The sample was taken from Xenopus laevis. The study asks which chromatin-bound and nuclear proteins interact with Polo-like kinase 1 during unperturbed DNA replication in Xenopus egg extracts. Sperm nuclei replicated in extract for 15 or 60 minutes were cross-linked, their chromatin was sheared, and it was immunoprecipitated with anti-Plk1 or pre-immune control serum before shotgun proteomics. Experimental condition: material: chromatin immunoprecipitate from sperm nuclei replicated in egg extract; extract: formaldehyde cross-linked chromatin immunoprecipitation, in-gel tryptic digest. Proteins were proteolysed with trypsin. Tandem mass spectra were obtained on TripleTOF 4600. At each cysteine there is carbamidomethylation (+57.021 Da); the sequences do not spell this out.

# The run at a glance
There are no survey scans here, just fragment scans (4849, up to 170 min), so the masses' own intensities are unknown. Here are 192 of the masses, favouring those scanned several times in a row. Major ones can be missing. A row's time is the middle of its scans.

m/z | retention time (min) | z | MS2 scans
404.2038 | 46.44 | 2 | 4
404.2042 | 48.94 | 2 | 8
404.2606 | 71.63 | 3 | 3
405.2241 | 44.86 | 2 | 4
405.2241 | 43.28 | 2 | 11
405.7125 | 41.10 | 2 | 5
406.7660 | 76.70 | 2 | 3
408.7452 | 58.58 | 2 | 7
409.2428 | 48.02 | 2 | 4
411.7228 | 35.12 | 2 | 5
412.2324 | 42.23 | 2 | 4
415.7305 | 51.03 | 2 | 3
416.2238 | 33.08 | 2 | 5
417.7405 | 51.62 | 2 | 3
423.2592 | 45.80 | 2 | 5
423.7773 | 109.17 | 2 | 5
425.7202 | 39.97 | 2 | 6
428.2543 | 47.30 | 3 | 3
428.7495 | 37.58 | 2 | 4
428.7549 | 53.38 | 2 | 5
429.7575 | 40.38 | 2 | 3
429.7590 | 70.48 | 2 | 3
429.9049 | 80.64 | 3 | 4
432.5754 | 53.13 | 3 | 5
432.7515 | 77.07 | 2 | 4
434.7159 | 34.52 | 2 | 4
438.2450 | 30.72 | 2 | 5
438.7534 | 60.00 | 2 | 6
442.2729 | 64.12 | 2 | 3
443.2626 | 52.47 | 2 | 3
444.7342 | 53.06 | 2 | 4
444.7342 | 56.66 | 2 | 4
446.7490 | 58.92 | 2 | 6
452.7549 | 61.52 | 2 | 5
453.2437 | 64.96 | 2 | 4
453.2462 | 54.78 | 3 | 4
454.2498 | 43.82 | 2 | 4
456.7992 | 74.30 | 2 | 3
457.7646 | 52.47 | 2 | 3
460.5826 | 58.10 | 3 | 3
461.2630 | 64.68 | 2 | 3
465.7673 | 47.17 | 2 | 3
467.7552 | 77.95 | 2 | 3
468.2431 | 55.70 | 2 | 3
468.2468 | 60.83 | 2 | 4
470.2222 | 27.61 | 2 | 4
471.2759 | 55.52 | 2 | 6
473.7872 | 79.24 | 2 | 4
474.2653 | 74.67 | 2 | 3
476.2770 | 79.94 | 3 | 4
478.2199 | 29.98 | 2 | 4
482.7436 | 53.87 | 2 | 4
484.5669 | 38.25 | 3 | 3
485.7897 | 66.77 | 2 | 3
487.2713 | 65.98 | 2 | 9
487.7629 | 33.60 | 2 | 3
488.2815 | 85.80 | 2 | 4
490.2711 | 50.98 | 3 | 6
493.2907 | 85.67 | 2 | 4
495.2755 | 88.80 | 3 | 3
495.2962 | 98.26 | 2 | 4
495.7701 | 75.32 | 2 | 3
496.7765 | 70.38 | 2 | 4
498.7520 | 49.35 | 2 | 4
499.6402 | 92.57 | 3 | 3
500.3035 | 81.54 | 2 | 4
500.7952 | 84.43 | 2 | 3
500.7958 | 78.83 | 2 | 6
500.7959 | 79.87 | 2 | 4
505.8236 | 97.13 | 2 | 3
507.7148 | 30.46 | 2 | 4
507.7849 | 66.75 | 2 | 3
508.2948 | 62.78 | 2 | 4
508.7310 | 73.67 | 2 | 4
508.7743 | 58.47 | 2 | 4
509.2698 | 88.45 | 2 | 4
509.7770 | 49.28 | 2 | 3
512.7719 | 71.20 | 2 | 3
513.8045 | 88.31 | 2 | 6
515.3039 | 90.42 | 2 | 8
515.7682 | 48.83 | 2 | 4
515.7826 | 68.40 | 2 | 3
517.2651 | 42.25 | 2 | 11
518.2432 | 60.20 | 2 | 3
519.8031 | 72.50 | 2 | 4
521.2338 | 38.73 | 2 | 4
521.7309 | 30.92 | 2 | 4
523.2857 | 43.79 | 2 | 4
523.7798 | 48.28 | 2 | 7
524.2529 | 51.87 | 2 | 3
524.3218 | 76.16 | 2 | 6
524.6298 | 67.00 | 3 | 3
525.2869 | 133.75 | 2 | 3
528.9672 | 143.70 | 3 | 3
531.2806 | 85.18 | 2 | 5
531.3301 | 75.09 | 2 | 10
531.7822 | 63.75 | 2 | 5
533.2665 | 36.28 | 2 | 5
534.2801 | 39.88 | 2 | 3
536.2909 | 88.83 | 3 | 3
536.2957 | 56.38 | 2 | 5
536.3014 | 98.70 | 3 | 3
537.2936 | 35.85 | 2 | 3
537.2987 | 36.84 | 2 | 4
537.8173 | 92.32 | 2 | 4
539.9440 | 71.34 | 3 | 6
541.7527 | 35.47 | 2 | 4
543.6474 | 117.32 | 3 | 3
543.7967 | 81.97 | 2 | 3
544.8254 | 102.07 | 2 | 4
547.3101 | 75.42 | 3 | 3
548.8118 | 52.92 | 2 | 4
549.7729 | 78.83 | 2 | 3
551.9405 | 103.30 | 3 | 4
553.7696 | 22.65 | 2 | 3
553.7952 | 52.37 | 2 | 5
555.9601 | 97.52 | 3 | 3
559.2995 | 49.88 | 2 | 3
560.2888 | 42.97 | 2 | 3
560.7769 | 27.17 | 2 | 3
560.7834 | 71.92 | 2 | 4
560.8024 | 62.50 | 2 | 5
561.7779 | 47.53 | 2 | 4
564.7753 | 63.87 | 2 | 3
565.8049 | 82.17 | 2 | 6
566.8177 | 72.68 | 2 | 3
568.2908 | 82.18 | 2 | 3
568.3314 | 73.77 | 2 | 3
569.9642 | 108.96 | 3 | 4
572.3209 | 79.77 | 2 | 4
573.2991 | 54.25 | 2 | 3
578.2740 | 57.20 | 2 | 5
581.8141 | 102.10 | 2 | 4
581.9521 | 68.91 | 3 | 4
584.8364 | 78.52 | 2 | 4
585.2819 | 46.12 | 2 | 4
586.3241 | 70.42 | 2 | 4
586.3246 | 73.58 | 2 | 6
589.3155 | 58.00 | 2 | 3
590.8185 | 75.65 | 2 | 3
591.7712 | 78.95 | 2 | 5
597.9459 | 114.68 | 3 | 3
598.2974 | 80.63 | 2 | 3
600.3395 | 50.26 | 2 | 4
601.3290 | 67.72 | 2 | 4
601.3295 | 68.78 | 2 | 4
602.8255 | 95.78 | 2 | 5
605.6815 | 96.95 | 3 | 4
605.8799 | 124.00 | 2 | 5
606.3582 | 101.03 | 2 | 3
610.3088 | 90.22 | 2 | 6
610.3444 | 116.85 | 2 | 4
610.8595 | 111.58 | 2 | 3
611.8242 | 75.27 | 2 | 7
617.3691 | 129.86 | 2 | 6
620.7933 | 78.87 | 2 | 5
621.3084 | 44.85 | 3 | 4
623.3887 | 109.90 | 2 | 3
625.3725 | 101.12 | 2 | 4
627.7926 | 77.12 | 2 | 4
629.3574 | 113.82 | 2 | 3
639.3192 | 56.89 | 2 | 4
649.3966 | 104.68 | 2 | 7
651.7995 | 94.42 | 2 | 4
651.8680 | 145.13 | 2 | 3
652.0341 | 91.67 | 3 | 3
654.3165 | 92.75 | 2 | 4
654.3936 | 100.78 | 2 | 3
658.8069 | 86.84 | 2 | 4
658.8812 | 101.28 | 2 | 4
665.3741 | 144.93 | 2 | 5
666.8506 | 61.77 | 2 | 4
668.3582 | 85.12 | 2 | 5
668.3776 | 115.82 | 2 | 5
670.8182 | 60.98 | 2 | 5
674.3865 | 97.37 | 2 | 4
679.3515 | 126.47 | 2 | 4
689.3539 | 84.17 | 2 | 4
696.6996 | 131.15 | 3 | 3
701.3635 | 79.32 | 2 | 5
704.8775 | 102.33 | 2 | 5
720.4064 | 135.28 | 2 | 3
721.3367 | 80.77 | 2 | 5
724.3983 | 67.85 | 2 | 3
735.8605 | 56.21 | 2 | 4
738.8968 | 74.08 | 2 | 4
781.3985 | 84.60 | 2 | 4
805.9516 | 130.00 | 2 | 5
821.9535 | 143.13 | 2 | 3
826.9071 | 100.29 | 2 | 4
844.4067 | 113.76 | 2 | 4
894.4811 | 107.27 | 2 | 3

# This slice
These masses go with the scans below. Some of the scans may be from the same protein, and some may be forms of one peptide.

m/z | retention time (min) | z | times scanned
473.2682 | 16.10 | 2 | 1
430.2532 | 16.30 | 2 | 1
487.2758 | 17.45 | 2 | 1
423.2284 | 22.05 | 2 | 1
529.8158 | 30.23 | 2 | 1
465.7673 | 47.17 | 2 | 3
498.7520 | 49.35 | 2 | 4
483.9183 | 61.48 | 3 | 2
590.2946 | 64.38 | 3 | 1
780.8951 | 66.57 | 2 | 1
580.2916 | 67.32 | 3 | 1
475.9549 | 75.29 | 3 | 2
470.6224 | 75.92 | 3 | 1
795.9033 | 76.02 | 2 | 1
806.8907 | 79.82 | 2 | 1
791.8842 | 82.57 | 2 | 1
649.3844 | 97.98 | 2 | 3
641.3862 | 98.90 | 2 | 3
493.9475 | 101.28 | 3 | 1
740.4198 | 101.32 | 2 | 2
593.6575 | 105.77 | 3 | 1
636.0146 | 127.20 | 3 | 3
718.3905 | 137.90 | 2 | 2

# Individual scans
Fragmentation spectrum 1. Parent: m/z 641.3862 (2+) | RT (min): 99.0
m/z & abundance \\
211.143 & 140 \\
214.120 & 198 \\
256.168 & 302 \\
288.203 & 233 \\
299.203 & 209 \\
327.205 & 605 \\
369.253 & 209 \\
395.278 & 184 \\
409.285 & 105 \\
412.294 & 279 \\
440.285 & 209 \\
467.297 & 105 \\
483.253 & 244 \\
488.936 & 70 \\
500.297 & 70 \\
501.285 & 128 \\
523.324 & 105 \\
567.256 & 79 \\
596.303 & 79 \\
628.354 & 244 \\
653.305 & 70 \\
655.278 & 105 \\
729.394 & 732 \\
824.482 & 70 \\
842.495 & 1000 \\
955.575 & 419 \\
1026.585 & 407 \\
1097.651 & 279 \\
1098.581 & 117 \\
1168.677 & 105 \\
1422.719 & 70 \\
Ranked matches:
  IAAAILTQPDLR [99%]
Source protein: a variant or close relative of Aspartate aminotransferase (got2.L, Q7SZS3)
Explained peaks: int. AAA = 214.120, b3 = 256.168, y2 = 288.203, b4 = 327.205, int. AAIL = 369.253, a5 = 412.294, b5 = 440.285, y4-NH3 = 483.253, y5 = 628.354, y6 = 729.394, y7-H2O = 824.482, y7 = 842.495, y8 = 955.575, y9 = 1026.585, y10 = 1097.651, y11 = 1168.677

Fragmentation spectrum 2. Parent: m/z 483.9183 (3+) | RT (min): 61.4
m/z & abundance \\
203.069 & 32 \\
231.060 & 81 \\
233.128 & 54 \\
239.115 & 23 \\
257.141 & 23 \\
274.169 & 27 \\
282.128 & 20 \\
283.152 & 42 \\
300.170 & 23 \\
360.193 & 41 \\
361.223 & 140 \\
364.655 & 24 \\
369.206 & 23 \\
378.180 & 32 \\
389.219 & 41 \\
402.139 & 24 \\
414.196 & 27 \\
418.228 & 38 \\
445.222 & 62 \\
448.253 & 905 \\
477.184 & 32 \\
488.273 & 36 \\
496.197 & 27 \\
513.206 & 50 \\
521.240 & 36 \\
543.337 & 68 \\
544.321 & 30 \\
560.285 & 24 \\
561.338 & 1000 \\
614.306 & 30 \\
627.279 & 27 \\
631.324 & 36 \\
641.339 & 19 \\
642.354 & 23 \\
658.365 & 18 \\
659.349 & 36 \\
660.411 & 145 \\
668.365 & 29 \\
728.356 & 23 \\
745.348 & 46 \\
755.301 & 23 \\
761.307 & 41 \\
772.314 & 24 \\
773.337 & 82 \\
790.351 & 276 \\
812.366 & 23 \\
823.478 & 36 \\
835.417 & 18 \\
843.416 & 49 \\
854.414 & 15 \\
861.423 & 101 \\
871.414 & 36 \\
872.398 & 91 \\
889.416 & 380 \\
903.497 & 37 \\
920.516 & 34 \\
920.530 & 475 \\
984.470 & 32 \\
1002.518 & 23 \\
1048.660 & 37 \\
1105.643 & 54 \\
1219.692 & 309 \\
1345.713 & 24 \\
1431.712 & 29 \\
Ranked matches:
  DDNGKPYVLSSVR [99%]
Source protein: Aspartate aminotransferase (got2.L, Q7SZS3)
Explained peaks: a2 = 203.069, b2 = 231.060, int. NGK = 300.170, int. PYV = 360.193, y3 = 361.223, int. KPY = 389.219, y4 = 448.253, b5-NH3 = 513.206, y5-H2O = 543.337, y10-H2O 2+ = 544.321, y5 = 561.338, b6 = 627.279, y12-NH3 2+ = 659.349, y6 = 660.411, b7-H2O = 772.314, b7 = 790.351, y7 = 823.478, a8 = 861.423, b8-H2O = 871.414, b8-NH3 = 872.398, b8 = 889.416, y8-NH3 = 903.497, y8 = 920.516, b9-H2O = 984.470, b9 = 1002.518, y10 = 1105.643, y11 = 1219.692

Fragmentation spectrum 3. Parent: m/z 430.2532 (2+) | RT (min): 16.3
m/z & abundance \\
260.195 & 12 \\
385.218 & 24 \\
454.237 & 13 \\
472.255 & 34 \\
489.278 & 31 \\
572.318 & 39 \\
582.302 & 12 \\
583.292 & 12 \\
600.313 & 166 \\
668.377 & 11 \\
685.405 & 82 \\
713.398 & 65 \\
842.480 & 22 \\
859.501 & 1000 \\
Ranked matches:
  RVESQIK [98%]
Source protein: Aspartate aminotransferase (got2.L, Q7SZS3)
Explained peaks: y2 = 260.195, b3 = 385.218, b4-H2O = 454.237, b4 = 472.255, a5 = 572.318, b5-H2O = 582.302, b5-NH3 = 583.292, b5 = 600.313, a6 = 685.405, b6 = 713.398, p = 859.501

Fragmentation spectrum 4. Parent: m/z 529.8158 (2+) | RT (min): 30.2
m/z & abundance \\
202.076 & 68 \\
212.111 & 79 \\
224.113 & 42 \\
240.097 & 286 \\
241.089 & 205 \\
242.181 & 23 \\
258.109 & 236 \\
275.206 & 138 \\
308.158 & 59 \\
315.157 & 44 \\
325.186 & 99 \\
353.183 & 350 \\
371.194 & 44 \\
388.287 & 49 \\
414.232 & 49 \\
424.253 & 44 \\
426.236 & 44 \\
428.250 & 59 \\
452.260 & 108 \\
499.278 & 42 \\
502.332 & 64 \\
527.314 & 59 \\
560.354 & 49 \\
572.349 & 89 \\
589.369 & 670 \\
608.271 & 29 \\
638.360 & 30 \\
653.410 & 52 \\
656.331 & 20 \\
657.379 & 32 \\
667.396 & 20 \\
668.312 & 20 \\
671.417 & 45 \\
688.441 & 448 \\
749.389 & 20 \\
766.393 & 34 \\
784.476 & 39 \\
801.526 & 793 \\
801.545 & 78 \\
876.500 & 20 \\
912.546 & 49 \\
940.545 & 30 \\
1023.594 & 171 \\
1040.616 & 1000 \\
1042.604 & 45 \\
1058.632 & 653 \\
Ranked matches:
  EQLVSNLKK [99%]
Source protein: Aspartate aminotransferase (got2.L, Q7SZS3)
Explained peaks: b2-H2O = 240.097, b2 = 258.109, y2 = 275.206, b3-H2O = 353.183, b3 = 371.194, y3 = 388.287, int. QLVS = 428.250, y4 = 502.332, y5-NH3 = 572.349, y5 = 589.369, y6-NH3 = 671.417, y6 = 688.441, y7 = 801.526, y8-NH3 = 912.546

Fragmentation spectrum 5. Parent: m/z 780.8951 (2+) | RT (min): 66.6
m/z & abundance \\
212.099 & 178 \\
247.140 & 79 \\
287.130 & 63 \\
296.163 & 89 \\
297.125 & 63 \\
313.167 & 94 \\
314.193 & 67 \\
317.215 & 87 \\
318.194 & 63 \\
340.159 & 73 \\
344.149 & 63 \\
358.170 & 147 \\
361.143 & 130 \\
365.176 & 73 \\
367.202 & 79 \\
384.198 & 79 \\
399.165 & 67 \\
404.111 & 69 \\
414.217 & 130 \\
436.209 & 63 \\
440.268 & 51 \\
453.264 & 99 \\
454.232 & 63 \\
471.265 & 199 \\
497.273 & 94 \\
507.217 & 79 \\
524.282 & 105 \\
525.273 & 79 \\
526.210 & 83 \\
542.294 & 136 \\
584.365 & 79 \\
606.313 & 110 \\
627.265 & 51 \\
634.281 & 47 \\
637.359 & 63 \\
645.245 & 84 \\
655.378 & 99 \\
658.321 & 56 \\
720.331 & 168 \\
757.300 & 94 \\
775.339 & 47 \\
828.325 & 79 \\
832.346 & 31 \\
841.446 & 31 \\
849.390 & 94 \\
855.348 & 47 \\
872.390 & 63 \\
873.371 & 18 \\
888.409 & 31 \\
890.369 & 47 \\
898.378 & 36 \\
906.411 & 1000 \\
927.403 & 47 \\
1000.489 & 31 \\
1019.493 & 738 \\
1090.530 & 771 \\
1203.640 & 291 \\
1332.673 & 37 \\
Ranked matches:
  ASAQLALGENCEAVK [99%]
Source protein: Aspartate aminotransferase (got2.L, Q7SZS3)
Explained peaks: y3 = 317.215, b4-H2O = 340.159, b4 = 358.170, b5-NH3 = 454.232, b5 = 471.265, b6-H2O = 524.282, b6-NH3 = 525.273, b6 = 542.294, b7-H2O = 637.359, b7 = 655.378, y6 = 720.331, y7-NH3 = 832.346, b9 = 841.446, y7 = 849.390, y8-H2O = 888.409, y8 = 906.411, y9 = 1019.493, y10 = 1090.530

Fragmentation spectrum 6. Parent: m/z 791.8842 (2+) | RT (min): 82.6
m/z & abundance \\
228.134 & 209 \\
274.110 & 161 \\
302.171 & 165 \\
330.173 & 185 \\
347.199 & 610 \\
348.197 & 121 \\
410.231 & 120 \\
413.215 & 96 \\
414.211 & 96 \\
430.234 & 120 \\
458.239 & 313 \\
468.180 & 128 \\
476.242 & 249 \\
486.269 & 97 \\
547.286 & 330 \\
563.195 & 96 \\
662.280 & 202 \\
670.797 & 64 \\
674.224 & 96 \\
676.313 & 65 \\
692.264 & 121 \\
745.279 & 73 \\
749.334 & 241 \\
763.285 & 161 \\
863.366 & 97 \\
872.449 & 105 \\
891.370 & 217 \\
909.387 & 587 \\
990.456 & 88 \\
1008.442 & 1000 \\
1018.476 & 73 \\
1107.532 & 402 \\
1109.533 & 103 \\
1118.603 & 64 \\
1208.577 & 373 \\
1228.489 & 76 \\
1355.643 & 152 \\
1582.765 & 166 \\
Ranked matches:
  VGAFTVVCSDAEEAK [90%]
Source protein: Aspartate aminotransferase (got2.L, Q7SZS3)
Explained peaks: b3 = 228.134, y3-NH3 = 330.173, y3 = 347.199, int. FTV = 348.197, b5-H2O = 458.239, b5 = 476.242, y5 = 547.286, y7 = 749.334, y8-H2O = 891.370, y8 = 909.387, y9 = 1008.442, b10-H2O = 1018.476, b11 = 1107.532, y11 = 1208.577, y12 = 1355.643

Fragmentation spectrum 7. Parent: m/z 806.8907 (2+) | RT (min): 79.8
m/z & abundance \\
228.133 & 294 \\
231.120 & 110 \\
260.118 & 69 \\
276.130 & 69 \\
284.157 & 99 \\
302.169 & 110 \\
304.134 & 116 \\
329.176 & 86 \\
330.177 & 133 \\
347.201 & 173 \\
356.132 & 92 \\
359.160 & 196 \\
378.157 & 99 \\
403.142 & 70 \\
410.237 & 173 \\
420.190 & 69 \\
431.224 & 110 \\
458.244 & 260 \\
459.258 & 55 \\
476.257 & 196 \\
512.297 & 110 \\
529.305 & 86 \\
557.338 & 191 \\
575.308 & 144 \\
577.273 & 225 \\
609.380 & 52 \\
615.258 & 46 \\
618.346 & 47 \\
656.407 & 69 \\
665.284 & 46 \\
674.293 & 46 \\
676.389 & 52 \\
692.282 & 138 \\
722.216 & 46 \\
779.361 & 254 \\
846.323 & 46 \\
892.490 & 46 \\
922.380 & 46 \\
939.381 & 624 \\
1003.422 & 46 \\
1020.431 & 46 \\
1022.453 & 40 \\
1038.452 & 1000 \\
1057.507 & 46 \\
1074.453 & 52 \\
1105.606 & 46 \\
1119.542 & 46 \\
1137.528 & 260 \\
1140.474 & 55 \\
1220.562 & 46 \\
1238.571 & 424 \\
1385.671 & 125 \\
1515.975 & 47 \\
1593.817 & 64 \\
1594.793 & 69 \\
Ranked matches:
  VGAFTVVCSDTEEAK [99%]
Source protein: a variant or close relative of Aspartate aminotransferase (got2.L, Q7SZS3)
Explained peaks: b3 = 228.133, y3-H2O = 329.176, y3 = 347.201, b5-H2O = 458.244, b5 = 476.257, b6 = 575.308, y5 = 577.273, y6-H2O = 674.293, y7 = 779.361, y8 = 939.381, y9-H2O = 1020.431, y9 = 1038.452, b11-H2O = 1119.542, b11 = 1137.528, y11-H2O = 1220.562, y11 = 1238.571

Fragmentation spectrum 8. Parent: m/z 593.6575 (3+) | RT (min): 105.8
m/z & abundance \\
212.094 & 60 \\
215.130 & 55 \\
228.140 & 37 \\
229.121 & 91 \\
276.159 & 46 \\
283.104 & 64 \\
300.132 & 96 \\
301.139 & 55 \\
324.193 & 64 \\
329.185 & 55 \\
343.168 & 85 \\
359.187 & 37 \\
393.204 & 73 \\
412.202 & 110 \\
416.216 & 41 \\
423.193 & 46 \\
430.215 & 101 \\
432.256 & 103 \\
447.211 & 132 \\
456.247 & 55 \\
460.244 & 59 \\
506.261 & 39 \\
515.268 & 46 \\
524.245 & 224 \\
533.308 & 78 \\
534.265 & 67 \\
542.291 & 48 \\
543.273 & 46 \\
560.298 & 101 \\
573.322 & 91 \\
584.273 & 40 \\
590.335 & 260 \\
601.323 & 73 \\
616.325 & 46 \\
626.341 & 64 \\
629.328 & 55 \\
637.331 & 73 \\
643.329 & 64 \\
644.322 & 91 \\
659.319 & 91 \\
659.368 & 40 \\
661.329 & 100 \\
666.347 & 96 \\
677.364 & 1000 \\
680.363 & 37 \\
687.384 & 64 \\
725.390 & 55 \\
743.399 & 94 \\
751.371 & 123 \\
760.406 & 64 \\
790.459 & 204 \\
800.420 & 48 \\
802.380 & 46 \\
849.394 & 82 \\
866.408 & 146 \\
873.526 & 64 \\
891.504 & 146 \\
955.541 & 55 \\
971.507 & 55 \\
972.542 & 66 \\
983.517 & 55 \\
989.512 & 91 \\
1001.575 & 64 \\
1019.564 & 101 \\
Ranked matches:
  NGQFITVQTISGTGSLR [99%]
Source protein: Aspartate aminotransferase (got2.L, Q7SZS3)
Explained peaks: b3-NH3 = 283.104, b3 = 300.132, int. TVQ = 329.185, y4 = 432.256, b4 = 447.211, y5 = 533.308, b5 = 560.298, y6 = 590.335, y12-H2O 2+ = 601.323, b6-H2O = 643.329, b6 = 661.329, y7 = 677.364, b7 = 760.406, y8 = 790.459, y9 = 891.504, b9-H2O = 971.507, b9 = 989.512, y10 = 1019.564

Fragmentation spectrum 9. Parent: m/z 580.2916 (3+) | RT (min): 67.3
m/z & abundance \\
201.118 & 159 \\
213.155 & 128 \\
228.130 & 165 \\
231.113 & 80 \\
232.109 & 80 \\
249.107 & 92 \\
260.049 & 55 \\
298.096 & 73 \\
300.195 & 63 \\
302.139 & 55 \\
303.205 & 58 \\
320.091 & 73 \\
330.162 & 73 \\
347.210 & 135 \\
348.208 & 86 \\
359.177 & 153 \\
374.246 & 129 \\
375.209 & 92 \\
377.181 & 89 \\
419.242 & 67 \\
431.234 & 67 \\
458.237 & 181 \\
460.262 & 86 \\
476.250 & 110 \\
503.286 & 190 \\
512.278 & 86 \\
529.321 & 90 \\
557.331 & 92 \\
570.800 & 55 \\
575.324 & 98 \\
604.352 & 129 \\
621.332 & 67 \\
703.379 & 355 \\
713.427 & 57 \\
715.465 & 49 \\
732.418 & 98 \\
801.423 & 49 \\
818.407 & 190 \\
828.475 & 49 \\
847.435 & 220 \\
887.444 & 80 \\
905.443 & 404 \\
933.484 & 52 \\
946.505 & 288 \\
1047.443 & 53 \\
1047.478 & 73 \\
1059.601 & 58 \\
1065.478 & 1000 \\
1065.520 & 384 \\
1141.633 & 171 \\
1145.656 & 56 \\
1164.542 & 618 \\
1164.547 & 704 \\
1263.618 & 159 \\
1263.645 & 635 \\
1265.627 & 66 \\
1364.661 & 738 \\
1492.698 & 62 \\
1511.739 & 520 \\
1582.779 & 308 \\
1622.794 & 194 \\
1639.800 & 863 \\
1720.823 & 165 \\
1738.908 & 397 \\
Against scan 6, this peptide measures about 156.10 Da heavier. The peaks in common include that scan's b5. Moved by the same mass: that scan's y3 to 503.286 (y4 here), y5 to 703.379 (y6 here), y7 to 905.443 (y8 here), y8 to 1065.478 (y9 here), y9 to 1164.542 (y10 here).
Ranked matches:
  VGAFTVVCSDAEEAKR [99%]
Source protein: Aspartate aminotransferase (got2.L, Q7SZS3)
Explained peaks: int. TVV = 300.195, a4 = 347.210, int. VVC = 359.177, y3 = 374.246, b4 = 375.209, b5-H2O = 458.237, b5 = 476.250, y4 = 503.286, b6 = 575.324, y6 = 703.379, y7 = 818.407, y8-H2O = 887.444, y8 = 905.443, y9-H2O = 1047.443, y9 = 1065.478, y10 = 1164.542, y11 = 1263.618, y12 = 1364.661, y13 = 1511.739, y14 = 1582.779, y15-NH3 = 1622.794, y15 = 1639.800

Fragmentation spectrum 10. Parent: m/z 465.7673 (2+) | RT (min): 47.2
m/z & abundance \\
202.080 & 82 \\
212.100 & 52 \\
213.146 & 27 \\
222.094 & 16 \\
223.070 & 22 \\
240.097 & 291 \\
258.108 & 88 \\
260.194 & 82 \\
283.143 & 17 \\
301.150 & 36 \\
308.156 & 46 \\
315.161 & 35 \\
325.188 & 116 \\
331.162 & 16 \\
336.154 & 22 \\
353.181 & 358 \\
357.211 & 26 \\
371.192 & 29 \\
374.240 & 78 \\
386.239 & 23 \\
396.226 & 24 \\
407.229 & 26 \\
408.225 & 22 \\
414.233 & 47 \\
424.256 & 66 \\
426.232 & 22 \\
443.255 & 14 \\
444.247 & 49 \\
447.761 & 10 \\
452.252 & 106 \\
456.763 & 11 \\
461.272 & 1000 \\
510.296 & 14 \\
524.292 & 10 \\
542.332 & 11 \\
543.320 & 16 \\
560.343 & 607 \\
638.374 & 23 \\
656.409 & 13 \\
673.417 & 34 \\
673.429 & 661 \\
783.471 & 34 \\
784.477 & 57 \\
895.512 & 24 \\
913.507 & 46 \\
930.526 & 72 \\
Compared with scan 4, this peptide measures about 128.10 Da lighter. The peaks in common include that scan's b2 and b3. Shifted by that mass: that scan's y3 to 260.194 (y2 here), y4 to 374.240 (y3 here), y5 to 461.272 (y4 here), y6 to 560.343 (y5 here), y7 to 673.429 (y6 here).
Ranked matches:
  EQLVSNLK [99%]
Source protein: Aspartate aminotransferase (got2.L, Q7SZS3)
Explained peaks: int. SN = 202.080, b2-H2O = 240.097, b2 = 258.108, y2 = 260.194, int. VSN-H2O = 283.143, int. VSN = 301.150, b3-H2O = 353.181, y3-NH3 = 357.211, b3 = 371.192, y3 = 374.240, int. LVSN = 414.233, y4-H2O = 443.255, y4-NH3 = 444.247, b4-H2O = 452.252, p-H2O 2+ = 456.763, y4 = 461.272, y5-H2O = 542.332, y5-NH3 = 543.320, y5 = 560.343, y6-NH3 = 656.409, y6 = 673.429, y7-H2O = 783.471, p = 930.526

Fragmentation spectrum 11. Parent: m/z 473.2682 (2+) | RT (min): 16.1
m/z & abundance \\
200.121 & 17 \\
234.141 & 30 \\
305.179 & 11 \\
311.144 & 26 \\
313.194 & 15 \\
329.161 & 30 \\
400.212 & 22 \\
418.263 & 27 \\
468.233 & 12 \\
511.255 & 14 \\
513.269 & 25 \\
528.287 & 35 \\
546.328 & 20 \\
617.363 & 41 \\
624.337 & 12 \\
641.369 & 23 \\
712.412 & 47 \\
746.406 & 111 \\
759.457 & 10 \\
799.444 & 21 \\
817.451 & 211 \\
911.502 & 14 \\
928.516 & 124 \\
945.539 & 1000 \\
Ranked matches:
  KAEAQLASK [90%]
Source protein: Aspartate aminotransferase (got2.L, Q7SZS3)
Explained peaks: y2 = 234.141, y3 = 305.179, b4 = 400.212, y4 = 418.263, b5-NH3 = 511.255, b5 = 528.287, y5 = 546.328, y6 = 617.363, b6-NH3 = 624.337, b6 = 641.369, b7 = 712.412, y7 = 746.406, b8 = 799.444, y8 = 817.451, p = 945.539

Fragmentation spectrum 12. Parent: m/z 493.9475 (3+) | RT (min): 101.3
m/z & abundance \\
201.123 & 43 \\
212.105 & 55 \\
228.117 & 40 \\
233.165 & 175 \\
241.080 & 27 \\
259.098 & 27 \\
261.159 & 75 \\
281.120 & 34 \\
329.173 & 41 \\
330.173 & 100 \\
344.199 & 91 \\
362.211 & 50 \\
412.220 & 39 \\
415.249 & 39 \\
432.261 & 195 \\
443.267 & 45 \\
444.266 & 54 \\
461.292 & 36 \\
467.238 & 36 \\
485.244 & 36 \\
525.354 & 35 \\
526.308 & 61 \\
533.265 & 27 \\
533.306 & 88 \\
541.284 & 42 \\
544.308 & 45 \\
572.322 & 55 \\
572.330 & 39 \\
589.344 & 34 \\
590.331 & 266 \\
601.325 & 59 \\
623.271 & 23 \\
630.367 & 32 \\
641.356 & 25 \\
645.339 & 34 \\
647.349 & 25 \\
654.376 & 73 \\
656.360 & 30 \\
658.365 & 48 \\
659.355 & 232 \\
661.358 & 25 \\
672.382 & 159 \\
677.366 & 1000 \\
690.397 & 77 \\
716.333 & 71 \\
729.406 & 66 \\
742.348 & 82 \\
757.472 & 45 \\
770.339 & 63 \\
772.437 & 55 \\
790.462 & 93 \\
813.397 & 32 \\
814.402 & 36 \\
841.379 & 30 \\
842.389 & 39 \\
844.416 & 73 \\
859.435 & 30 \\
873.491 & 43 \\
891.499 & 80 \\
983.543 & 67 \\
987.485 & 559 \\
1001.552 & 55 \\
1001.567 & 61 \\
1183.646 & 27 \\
Compared with scan 8, this peptide measures about 299.13 Da lighter. Shared peaks include scan 8's y4, y5, y6, y7 and y9.
Ranked matches:
  FITVQTISGTGSLR [99%]
Source protein: Aspartate aminotransferase (got2.L, Q7SZS3)
Explained peaks: a2 = 233.165, b2 = 261.159, b3-H2O = 344.199, b3 = 362.211, y4 = 432.261, b4-H2O = 443.267, y5 = 533.306, y6-H2O = 572.322, b5 = 589.344, y6 = 590.331, y13-NH3 2+ = 658.365, y7-H2O = 659.355, b6-H2O = 672.382, y7 = 677.366, y8-H2O = 772.437, y9-H2O = 873.491, y9 = 891.499, y10-H2O = 1001.552

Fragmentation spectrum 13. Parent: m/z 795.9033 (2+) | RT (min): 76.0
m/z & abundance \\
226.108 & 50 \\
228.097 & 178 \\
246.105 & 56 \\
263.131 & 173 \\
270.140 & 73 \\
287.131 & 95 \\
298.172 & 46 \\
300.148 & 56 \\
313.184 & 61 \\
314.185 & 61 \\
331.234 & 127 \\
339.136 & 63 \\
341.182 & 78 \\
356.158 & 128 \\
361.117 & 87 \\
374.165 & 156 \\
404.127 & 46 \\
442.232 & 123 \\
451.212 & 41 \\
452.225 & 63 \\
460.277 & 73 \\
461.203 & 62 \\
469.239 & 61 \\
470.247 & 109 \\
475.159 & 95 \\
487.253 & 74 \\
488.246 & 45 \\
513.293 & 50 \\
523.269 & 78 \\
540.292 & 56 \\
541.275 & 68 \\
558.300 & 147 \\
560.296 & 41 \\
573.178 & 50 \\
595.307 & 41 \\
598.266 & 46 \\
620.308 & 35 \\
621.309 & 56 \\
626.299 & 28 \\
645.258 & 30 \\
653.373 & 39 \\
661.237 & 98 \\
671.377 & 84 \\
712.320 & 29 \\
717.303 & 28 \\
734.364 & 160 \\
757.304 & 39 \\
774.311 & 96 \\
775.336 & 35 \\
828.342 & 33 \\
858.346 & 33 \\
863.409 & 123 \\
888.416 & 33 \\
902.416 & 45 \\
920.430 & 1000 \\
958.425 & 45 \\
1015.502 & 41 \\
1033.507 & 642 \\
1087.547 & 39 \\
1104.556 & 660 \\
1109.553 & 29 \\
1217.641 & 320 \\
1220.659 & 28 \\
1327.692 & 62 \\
Ranked matches:
  SSAQLALGENCEALK [99%]
Source protein: a variant or close relative of Aspartate aminotransferase (got2.L, Q7SZS3)
Explained peaks: b3-H2O = 228.097, b3 = 246.105, y3 = 331.234, b4-H2O = 356.158, b4 = 374.165, int. ENC = 404.127, y4 = 460.277, b5-H2O = 469.239, b5 = 487.253, b6-H2O = 540.292, b6-NH3 = 541.275, b6 = 558.300, y5 = 620.308, b7-H2O = 653.373, b7 = 671.377, y6 = 734.364, y7 = 863.409, y8-H2O = 902.416, y8 = 920.430, y9-H2O = 1015.502, y9 = 1033.507, y10 = 1104.556, y11 = 1217.641, y12-H2O = 1327.692

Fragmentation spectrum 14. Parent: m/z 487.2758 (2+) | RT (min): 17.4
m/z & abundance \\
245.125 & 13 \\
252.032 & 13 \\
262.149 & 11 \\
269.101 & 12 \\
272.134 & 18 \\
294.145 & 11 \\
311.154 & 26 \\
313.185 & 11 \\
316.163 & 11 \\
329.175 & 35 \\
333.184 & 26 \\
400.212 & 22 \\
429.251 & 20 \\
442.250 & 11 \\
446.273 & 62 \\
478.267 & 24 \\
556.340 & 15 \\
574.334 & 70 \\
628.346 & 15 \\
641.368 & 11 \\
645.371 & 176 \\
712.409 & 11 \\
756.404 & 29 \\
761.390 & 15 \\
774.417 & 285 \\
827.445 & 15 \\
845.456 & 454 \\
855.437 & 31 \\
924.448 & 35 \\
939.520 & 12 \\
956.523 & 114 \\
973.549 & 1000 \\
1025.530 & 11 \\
Ranked matches:
  KAEAQLASR [99%]
Source protein: a variant or close relative of Aspartate aminotransferase (got2.L, Q7SZS3)
Explained peaks: y2-NH3 = 245.125, y2 = 262.149, y3-NH3 = 316.163, y3 = 333.184, b4 = 400.212, y4-NH3 = 429.251, y4 = 446.273, p-H2O 2+ = 478.267, y5 = 574.334, y6-NH3 = 628.346, b6 = 641.368, y6 = 645.371, b7 = 712.409, y7-H2O = 756.404, y7 = 774.417, y8-H2O = 827.445, y8 = 845.456, p = 973.549

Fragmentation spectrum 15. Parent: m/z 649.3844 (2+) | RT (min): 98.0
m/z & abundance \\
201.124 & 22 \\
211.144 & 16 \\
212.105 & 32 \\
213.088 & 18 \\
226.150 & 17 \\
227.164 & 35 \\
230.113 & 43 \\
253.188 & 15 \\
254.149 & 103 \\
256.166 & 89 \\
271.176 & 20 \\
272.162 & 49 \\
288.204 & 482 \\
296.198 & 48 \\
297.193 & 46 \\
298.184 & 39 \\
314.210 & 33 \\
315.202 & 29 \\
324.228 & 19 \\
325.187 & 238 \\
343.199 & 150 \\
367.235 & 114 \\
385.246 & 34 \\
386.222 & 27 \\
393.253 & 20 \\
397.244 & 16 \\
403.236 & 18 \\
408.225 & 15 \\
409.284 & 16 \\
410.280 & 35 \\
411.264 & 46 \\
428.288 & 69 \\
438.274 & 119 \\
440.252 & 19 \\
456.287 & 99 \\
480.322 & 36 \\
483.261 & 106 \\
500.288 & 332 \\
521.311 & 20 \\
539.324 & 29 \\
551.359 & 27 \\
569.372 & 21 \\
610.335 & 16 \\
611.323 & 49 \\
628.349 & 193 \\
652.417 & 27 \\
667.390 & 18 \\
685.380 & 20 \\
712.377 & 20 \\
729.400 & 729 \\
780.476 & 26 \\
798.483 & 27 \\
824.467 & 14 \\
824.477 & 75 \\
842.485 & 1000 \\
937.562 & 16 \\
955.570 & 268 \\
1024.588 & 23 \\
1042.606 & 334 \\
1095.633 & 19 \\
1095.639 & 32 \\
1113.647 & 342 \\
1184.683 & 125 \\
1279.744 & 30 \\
Ranked matches:
  IAASILTQPDLR [99%]
Source protein: Aspartate aminotransferase (got2.L, Q7SZS3)
Explained peaks: int. SI = 201.124, int. PD = 213.088, b3 = 256.166, y2-NH3 = 271.176, int. ASI = 272.162, y2 = 288.204, int. SIL-H2O = 296.198, int. SIL = 314.210, b4-H2O = 325.187, b4 = 343.199, y3 = 403.236, b5-H2O = 438.274, b5 = 456.287, y4-NH3 = 483.261, y4 = 500.288, b6-H2O = 551.359, b6 = 569.372, y5-H2O = 610.335, y5-NH3 = 611.323, y5 = 628.349, b7-H2O = 652.417, y6-NH3 = 712.377, y6 = 729.400, b8-H2O = 780.476, b8 = 798.483, y7-H2O = 824.467, y7 = 842.485, y8-H2O = 937.562, y8 = 955.570, y9-H2O = 1024.588, y9 = 1042.606, y10-H2O = 1095.633, y10 = 1113.647, y11 = 1184.683

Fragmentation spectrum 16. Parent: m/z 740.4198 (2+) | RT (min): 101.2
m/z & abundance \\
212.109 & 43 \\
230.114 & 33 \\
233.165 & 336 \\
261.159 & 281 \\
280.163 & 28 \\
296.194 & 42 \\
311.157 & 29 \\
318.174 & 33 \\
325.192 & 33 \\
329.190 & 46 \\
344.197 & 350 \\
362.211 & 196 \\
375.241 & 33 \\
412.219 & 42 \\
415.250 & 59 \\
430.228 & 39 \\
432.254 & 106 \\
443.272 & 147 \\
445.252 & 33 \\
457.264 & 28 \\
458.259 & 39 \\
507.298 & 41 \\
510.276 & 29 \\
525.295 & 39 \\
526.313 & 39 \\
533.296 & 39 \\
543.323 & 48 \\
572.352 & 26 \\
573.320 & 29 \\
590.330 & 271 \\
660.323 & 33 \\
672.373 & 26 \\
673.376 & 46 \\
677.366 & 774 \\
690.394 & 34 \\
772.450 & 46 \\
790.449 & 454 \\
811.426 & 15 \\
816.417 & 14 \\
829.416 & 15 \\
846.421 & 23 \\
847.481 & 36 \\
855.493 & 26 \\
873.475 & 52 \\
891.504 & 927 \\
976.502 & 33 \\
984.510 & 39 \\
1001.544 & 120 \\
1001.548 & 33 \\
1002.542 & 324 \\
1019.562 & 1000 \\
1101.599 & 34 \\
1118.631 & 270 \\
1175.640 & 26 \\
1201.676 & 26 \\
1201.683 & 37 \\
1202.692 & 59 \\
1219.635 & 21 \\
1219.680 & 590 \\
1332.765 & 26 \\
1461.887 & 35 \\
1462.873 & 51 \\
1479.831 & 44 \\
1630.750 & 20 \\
Same neutral mass as scan 12, in a different charge state and at about the same time. The peaks in common include scan 12's b2, b3, y4, y6, y7 and y9.
Ranked matches:
  FITVQTISGTGSLR [99%]
Source protein: Aspartate aminotransferase (got2.L, Q7SZS3)
Explained peaks: a2 = 233.165, b2 = 261.159, b3-H2O = 344.197, b3 = 362.211, y3 = 375.241, y4 = 432.254, b4-H2O = 443.272, y10 2+ = 510.276, y6 = 590.330, b6-H2O = 672.373, b6-NH3 = 673.376, y7 = 677.366, b6 = 690.394, y8-H2O = 772.450, y8 = 790.449, b8-NH3 = 873.475, y9 = 891.504, y10-H2O = 1001.544, y10-NH3 = 1002.542, y10 = 1019.562, y11-NH3 = 1101.599, y11 = 1118.631, y12-H2O = 1201.676, y12 = 1219.680, y13 = 1332.765, p = 1479.831

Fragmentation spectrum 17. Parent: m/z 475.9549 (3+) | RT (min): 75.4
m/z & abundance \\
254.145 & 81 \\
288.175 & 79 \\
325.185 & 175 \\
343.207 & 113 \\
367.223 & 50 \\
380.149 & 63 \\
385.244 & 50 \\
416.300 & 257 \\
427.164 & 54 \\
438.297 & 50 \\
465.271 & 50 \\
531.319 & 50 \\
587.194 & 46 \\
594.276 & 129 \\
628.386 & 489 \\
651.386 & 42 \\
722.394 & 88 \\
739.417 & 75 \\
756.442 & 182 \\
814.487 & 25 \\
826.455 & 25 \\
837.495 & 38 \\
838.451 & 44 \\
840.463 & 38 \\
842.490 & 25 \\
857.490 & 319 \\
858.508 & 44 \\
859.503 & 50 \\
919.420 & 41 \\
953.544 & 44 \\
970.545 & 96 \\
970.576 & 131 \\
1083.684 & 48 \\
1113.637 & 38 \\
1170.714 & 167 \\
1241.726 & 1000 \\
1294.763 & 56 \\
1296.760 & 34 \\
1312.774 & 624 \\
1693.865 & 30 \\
Compared with scan 15, this peptide measures about 128.09 Da heavier. Shared peaks include that scan's b4. Shifted by that mass: that scan's y2 to 416.300 (y3 here), y3 to 531.319 (y4 here), y4 to 628.386 (y5 here), y5 to 756.442 (y6 here), y6 to 857.490 (y7 here).
Ranked matches:
  IAASILTQPDLRK [99%]
Source protein: Aspartate aminotransferase (got2.L, Q7SZS3)
Explained peaks: b4-H2O = 325.185, b4 = 343.207, int. ASIL = 385.244, y3 = 416.300, y4 = 531.319, y5 = 628.386, y6-NH3 = 739.417, y6 = 756.442, y7-NH3 = 840.463, y7 = 857.490, y8-NH3 = 953.544, y8 = 970.576, y11 = 1241.726, y12-H2O = 1294.763, y12 = 1312.774

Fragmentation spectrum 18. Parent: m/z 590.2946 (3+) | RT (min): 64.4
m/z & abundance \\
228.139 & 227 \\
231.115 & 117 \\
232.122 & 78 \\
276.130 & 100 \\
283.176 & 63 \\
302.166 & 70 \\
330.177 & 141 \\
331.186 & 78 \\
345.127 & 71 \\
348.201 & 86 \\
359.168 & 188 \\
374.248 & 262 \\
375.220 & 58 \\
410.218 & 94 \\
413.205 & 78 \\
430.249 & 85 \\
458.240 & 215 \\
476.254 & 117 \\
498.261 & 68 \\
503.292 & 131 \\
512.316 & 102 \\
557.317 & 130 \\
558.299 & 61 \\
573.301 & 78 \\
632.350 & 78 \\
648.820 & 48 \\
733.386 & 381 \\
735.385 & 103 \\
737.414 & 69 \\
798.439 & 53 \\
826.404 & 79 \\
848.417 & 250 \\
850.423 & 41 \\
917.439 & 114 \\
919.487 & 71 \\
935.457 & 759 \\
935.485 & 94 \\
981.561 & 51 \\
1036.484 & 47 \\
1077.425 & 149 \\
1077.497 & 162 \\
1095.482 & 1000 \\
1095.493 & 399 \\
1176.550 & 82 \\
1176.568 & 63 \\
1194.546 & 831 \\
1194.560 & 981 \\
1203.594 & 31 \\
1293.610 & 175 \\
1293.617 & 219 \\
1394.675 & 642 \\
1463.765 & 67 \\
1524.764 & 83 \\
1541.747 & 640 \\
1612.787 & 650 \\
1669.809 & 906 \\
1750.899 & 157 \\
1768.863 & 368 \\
Against scan 7, this peptide measures about 156.10 Da heavier. Recurring here: scan 7's b3 and b5. Moved by the same mass: that scan's y3 to 503.292 (y4 here), y7 to 935.457 (y8 here), y8 to 1095.482 (y9 here), y9 to 1194.546 (y10 here), y11 to 1394.675 (y12 here).
Ranked matches:
  VGAFTVVCSDTEEAKR [99%]
Source protein: a variant or close relative of Aspartate aminotransferase (got2.L, Q7SZS3)
Explained peaks: b3 = 228.139, y3 = 374.248, b5-H2O = 458.240, b5 = 476.254, y4 = 503.292, b6-H2O = 557.317, y5 = 632.350, y6 = 733.386, y15-H2O 2+ = 826.404, y7 = 848.417, y8-H2O = 917.439, y8 = 935.457, b10 = 1036.484, y9 = 1095.482, y10-H2O = 1176.550, y10 = 1194.546, y11 = 1293.610, y12 = 1394.675, y13 = 1541.747, y14 = 1612.787, y15 = 1669.809, p = 1768.863

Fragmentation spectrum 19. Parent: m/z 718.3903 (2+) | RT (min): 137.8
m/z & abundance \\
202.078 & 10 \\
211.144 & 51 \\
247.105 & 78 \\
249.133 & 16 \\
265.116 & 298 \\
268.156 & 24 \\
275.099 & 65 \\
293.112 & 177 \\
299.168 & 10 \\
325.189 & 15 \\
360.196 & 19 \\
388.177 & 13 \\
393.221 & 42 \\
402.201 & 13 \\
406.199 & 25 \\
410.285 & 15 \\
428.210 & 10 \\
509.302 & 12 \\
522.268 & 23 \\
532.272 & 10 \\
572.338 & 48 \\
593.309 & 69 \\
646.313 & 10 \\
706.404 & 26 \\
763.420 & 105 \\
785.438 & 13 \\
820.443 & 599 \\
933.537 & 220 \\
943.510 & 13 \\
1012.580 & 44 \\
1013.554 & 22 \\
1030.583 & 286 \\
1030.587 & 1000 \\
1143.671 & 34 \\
Ranked matches:
  EYLPIGGLAEFAR [99%]
Source protein: Aspartate aminotransferase (got2.L, Q7SZS3)
Explained peaks: a2 = 265.116, b2-H2O = 275.099, b2 = 293.112, int. PIGG = 325.189, y3 = 393.221, y8-NH3 2+ = 402.201, b3 = 406.199, y4 = 522.268, y11 2+ = 572.338, y5 = 593.309, y6 = 706.404, y7 = 763.420, y8 = 820.443, y9 = 933.537, y10-H2O = 1012.580, y10-NH3 = 1013.554, y10 = 1030.583, y11 = 1143.671

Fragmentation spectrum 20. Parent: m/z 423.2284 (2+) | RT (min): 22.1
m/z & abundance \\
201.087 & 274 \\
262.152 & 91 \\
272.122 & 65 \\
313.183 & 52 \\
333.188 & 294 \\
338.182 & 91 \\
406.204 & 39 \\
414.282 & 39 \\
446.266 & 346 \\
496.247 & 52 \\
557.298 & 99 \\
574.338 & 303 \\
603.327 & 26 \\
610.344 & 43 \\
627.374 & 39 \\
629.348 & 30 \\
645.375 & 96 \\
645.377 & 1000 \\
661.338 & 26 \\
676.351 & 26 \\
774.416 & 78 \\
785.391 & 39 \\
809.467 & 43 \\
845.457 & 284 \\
Against scan 14, the neutral mass is about 128.09 Da lighter. The peaks in common include that scan's y2, y3, y4, y5, y6 and y7. Shifted by that mass: that scan's b4 to 272.122 (b3 here).
Ranked matches:
  AEAQLASR [99%]
Source protein: a variant or close relative of Aspartate aminotransferase (got2.L, Q7SZS3)
Explained peaks: b2 = 201.087, y2 = 262.152, b3 = 272.122, y3 = 333.188, y4 = 446.266, b5-NH3 = 496.247, y5-NH3 = 557.298, y5 = 574.338, y6 = 645.375, y7 = 774.416

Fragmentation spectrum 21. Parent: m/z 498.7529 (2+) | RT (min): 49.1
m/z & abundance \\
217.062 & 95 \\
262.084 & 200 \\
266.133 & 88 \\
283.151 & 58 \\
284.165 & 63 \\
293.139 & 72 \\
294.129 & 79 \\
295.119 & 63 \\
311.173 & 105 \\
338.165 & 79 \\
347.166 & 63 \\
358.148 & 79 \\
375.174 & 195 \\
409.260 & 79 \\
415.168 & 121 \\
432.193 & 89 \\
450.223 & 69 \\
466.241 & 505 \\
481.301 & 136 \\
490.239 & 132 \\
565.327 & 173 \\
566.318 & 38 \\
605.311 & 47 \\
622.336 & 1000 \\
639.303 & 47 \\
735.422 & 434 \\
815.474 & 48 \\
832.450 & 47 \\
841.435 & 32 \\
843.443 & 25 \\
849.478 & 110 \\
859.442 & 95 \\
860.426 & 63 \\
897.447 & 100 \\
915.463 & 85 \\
Ranked matches:
  M(ox)NLGVGAYR [99%]
Source protein: Aspartate aminotransferase (got2.L, Q7SZS3)
Explained peaks: b2 = 262.084, b3-CH4SO = 311.173, b3-NH3 = 358.148, b3 = 375.174, b4-NH3 = 415.168, b4 = 432.193, y4 = 466.241, p-NH3 2+ = 490.239, y6-NH3 = 605.311, y6 = 622.336, y7 = 735.422, y8-NH3 = 832.450, y8 = 849.478

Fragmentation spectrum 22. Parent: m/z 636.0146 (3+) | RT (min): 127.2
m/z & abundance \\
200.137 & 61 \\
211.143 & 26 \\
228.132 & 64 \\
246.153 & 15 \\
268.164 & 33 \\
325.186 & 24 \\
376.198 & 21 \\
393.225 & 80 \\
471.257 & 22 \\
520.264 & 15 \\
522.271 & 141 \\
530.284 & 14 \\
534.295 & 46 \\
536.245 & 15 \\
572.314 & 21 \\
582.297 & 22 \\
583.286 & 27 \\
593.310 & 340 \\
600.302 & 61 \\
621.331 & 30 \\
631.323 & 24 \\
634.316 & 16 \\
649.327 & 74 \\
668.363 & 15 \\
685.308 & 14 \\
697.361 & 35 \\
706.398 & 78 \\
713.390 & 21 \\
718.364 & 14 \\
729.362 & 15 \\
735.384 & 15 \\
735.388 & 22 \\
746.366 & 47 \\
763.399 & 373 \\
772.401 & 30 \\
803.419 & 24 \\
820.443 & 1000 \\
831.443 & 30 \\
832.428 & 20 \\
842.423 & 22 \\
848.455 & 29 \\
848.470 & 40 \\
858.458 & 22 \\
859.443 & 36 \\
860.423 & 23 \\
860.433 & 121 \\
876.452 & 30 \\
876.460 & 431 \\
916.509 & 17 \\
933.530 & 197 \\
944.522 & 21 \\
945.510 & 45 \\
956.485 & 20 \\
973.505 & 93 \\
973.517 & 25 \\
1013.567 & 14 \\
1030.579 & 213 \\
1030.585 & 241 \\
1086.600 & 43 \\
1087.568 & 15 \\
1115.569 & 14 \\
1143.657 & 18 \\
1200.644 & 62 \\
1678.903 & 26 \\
Compared with scan 19, this peptide measures about 470.26 Da heavier. The peaks in common include scan 19's y3, y4, y5, y6, y8, y9, y10 and y11. Moved by the same mass: scan 19's b3 to 876.452 (b7 here).
Ranked matches:
  NLDKEYLPIGGLAEFAR [99%]
Source protein: Aspartate aminotransferase (got2.L, Q7SZS3)
Explained peaks: a2 = 200.137, b2 = 228.132, y2 = 246.153, y3-NH3 = 376.198, y3 = 393.225, b4 = 471.257, y4 = 522.271, int. KEYL = 534.295, b10 2+ = 572.314, b5-H2O = 582.297, b5-NH3 = 583.286, y5 = 593.310, b5 = 600.302, y6 = 706.398, y7 = 763.399, y8-NH3 = 803.419, y8 = 820.443, y15-NH3 2+ = 831.443, a7 = 848.455, b7-H2O = 858.458, b7-NH3 = 859.443, b7 = 876.452, y9-NH3 = 916.509, y9 = 933.530, a8 = 945.510, b8-NH3 = 956.485, b8 = 973.505, y10-NH3 = 1013.567, y10 = 1030.579, b9 = 1086.600, y11 = 1143.657, b11 = 1200.644, y15 = 1678.903

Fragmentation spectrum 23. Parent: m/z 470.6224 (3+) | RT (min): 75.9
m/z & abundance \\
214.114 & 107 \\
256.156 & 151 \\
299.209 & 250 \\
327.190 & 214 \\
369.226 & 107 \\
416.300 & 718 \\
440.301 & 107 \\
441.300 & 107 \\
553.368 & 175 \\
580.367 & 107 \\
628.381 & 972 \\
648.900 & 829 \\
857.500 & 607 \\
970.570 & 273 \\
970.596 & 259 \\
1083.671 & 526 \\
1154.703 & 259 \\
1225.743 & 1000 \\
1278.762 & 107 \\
Relative to scan 1, the neutral mass is about 128.09 Da heavier. Shifted by that mass: scan 1's y2 to 416.300 (y3 here), y6 to 857.500 (y7 here), y7 to 970.570 (y8 here), y8 to 1083.671 (y9 here), y10 to 1225.743 (y11 here).
Ranked matches:
  IAAAILTQPDLRK [99%]
Source protein: a variant or close relative of Aspartate aminotransferase (got2.L, Q7SZS3)
Explained peaks: y3 = 416.300, b6 = 553.368, y5 = 628.381, y12 2+ = 648.900, y7 = 857.500, y8 = 970.570, y9 = 1083.671, y10 = 1154.703, y11 = 1225.743, y12-H2O = 1278.762

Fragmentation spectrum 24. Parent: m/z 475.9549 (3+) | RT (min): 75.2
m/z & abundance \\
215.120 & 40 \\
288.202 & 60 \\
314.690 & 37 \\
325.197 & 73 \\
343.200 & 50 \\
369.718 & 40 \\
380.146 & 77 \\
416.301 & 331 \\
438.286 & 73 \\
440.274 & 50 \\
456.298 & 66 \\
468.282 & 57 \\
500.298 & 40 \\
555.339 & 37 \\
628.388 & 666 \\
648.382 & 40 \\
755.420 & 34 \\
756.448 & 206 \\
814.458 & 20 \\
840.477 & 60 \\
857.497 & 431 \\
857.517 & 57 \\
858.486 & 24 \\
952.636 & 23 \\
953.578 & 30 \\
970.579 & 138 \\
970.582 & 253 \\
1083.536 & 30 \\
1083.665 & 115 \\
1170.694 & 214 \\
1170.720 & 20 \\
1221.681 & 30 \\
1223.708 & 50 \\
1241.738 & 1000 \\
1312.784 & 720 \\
The same precursor as scan 17 and at about the same time. Recurring here: scan 17's b4, y3, y5, y6, y7, y8, y11 and y12.
Ranked matches:
  IAASILTQPDLRK [99%]
Source protein: Aspartate aminotransferase (got2.L, Q7SZS3)
Explained peaks: y5 2+ = 314.690, b4-H2O = 325.197, b4 = 343.200, y6-H2O 2+ = 369.718, y3 = 416.301, y5 = 628.388, y12-NH3 2+ = 648.382, y6 = 756.448, y7-NH3 = 840.477, y7 = 857.497, y8 = 970.579, y9 = 1083.665, y10 = 1170.694, y11-H2O = 1223.708, y11 = 1241.738, y12 = 1312.784

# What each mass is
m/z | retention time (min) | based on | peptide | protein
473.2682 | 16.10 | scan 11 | KAEAQLASK | got2.L
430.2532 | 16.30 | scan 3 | RVESQIK | got2.L
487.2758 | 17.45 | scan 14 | KAEAQLASR | a variant or close relative of got2.L
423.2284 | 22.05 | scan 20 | AEAQLASR | a variant or close relative of got2.L
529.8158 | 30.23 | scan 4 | EQLVSNLKK | got2.L
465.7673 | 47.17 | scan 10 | EQLVSNLK | got2.L
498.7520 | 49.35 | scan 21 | M(ox)NLGVGAYR | got2.L
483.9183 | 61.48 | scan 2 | DDNGKPYVLSSVR | got2.L
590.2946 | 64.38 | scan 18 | VGAFTVVCSDTEEAKR | a variant or close relative of got2.L
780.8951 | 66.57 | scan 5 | ASAQLALGENCEAVK | got2.L
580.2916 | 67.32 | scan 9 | VGAFTVVCSDAEEAKR | got2.L
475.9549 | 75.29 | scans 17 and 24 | IAASILTQPDLRK | got2.L
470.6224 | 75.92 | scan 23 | IAAAILTQPDLRK | a variant or close relative of got2.L
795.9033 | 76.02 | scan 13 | SSAQLALGENCEALK | a variant or close relative of got2.L
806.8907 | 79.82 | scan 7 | VGAFTVVCSDTEEAK | a variant or close relative of got2.L
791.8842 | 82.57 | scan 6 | VGAFTVVCSDAEEAK | got2.L
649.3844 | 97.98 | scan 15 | IAASILTQPDLR | got2.L
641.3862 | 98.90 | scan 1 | IAAAILTQPDLR | a variant or close relative of got2.L
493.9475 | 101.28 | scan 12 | FITVQTISGTGSLR | got2.L
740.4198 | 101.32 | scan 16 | FITVQTISGTGSLR | got2.L
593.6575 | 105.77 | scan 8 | NGQFITVQTISGTGSLR | got2.L
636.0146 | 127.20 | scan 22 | NLDKEYLPIGGLAEFAR | got2.L
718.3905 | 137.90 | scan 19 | EYLPIGGLAEFAR | got2.L

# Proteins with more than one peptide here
- Scans 1, 2, 3, 4, 5, 6, 7, 8, 9, 10, 11, 12, 13, 14, 15, 16, 17, 18, 19, 20, 21, 22, 23 and 24: 22 peptides of Aspartate aminotransferase (got2.L, Q7SZS3) or of its close relatives.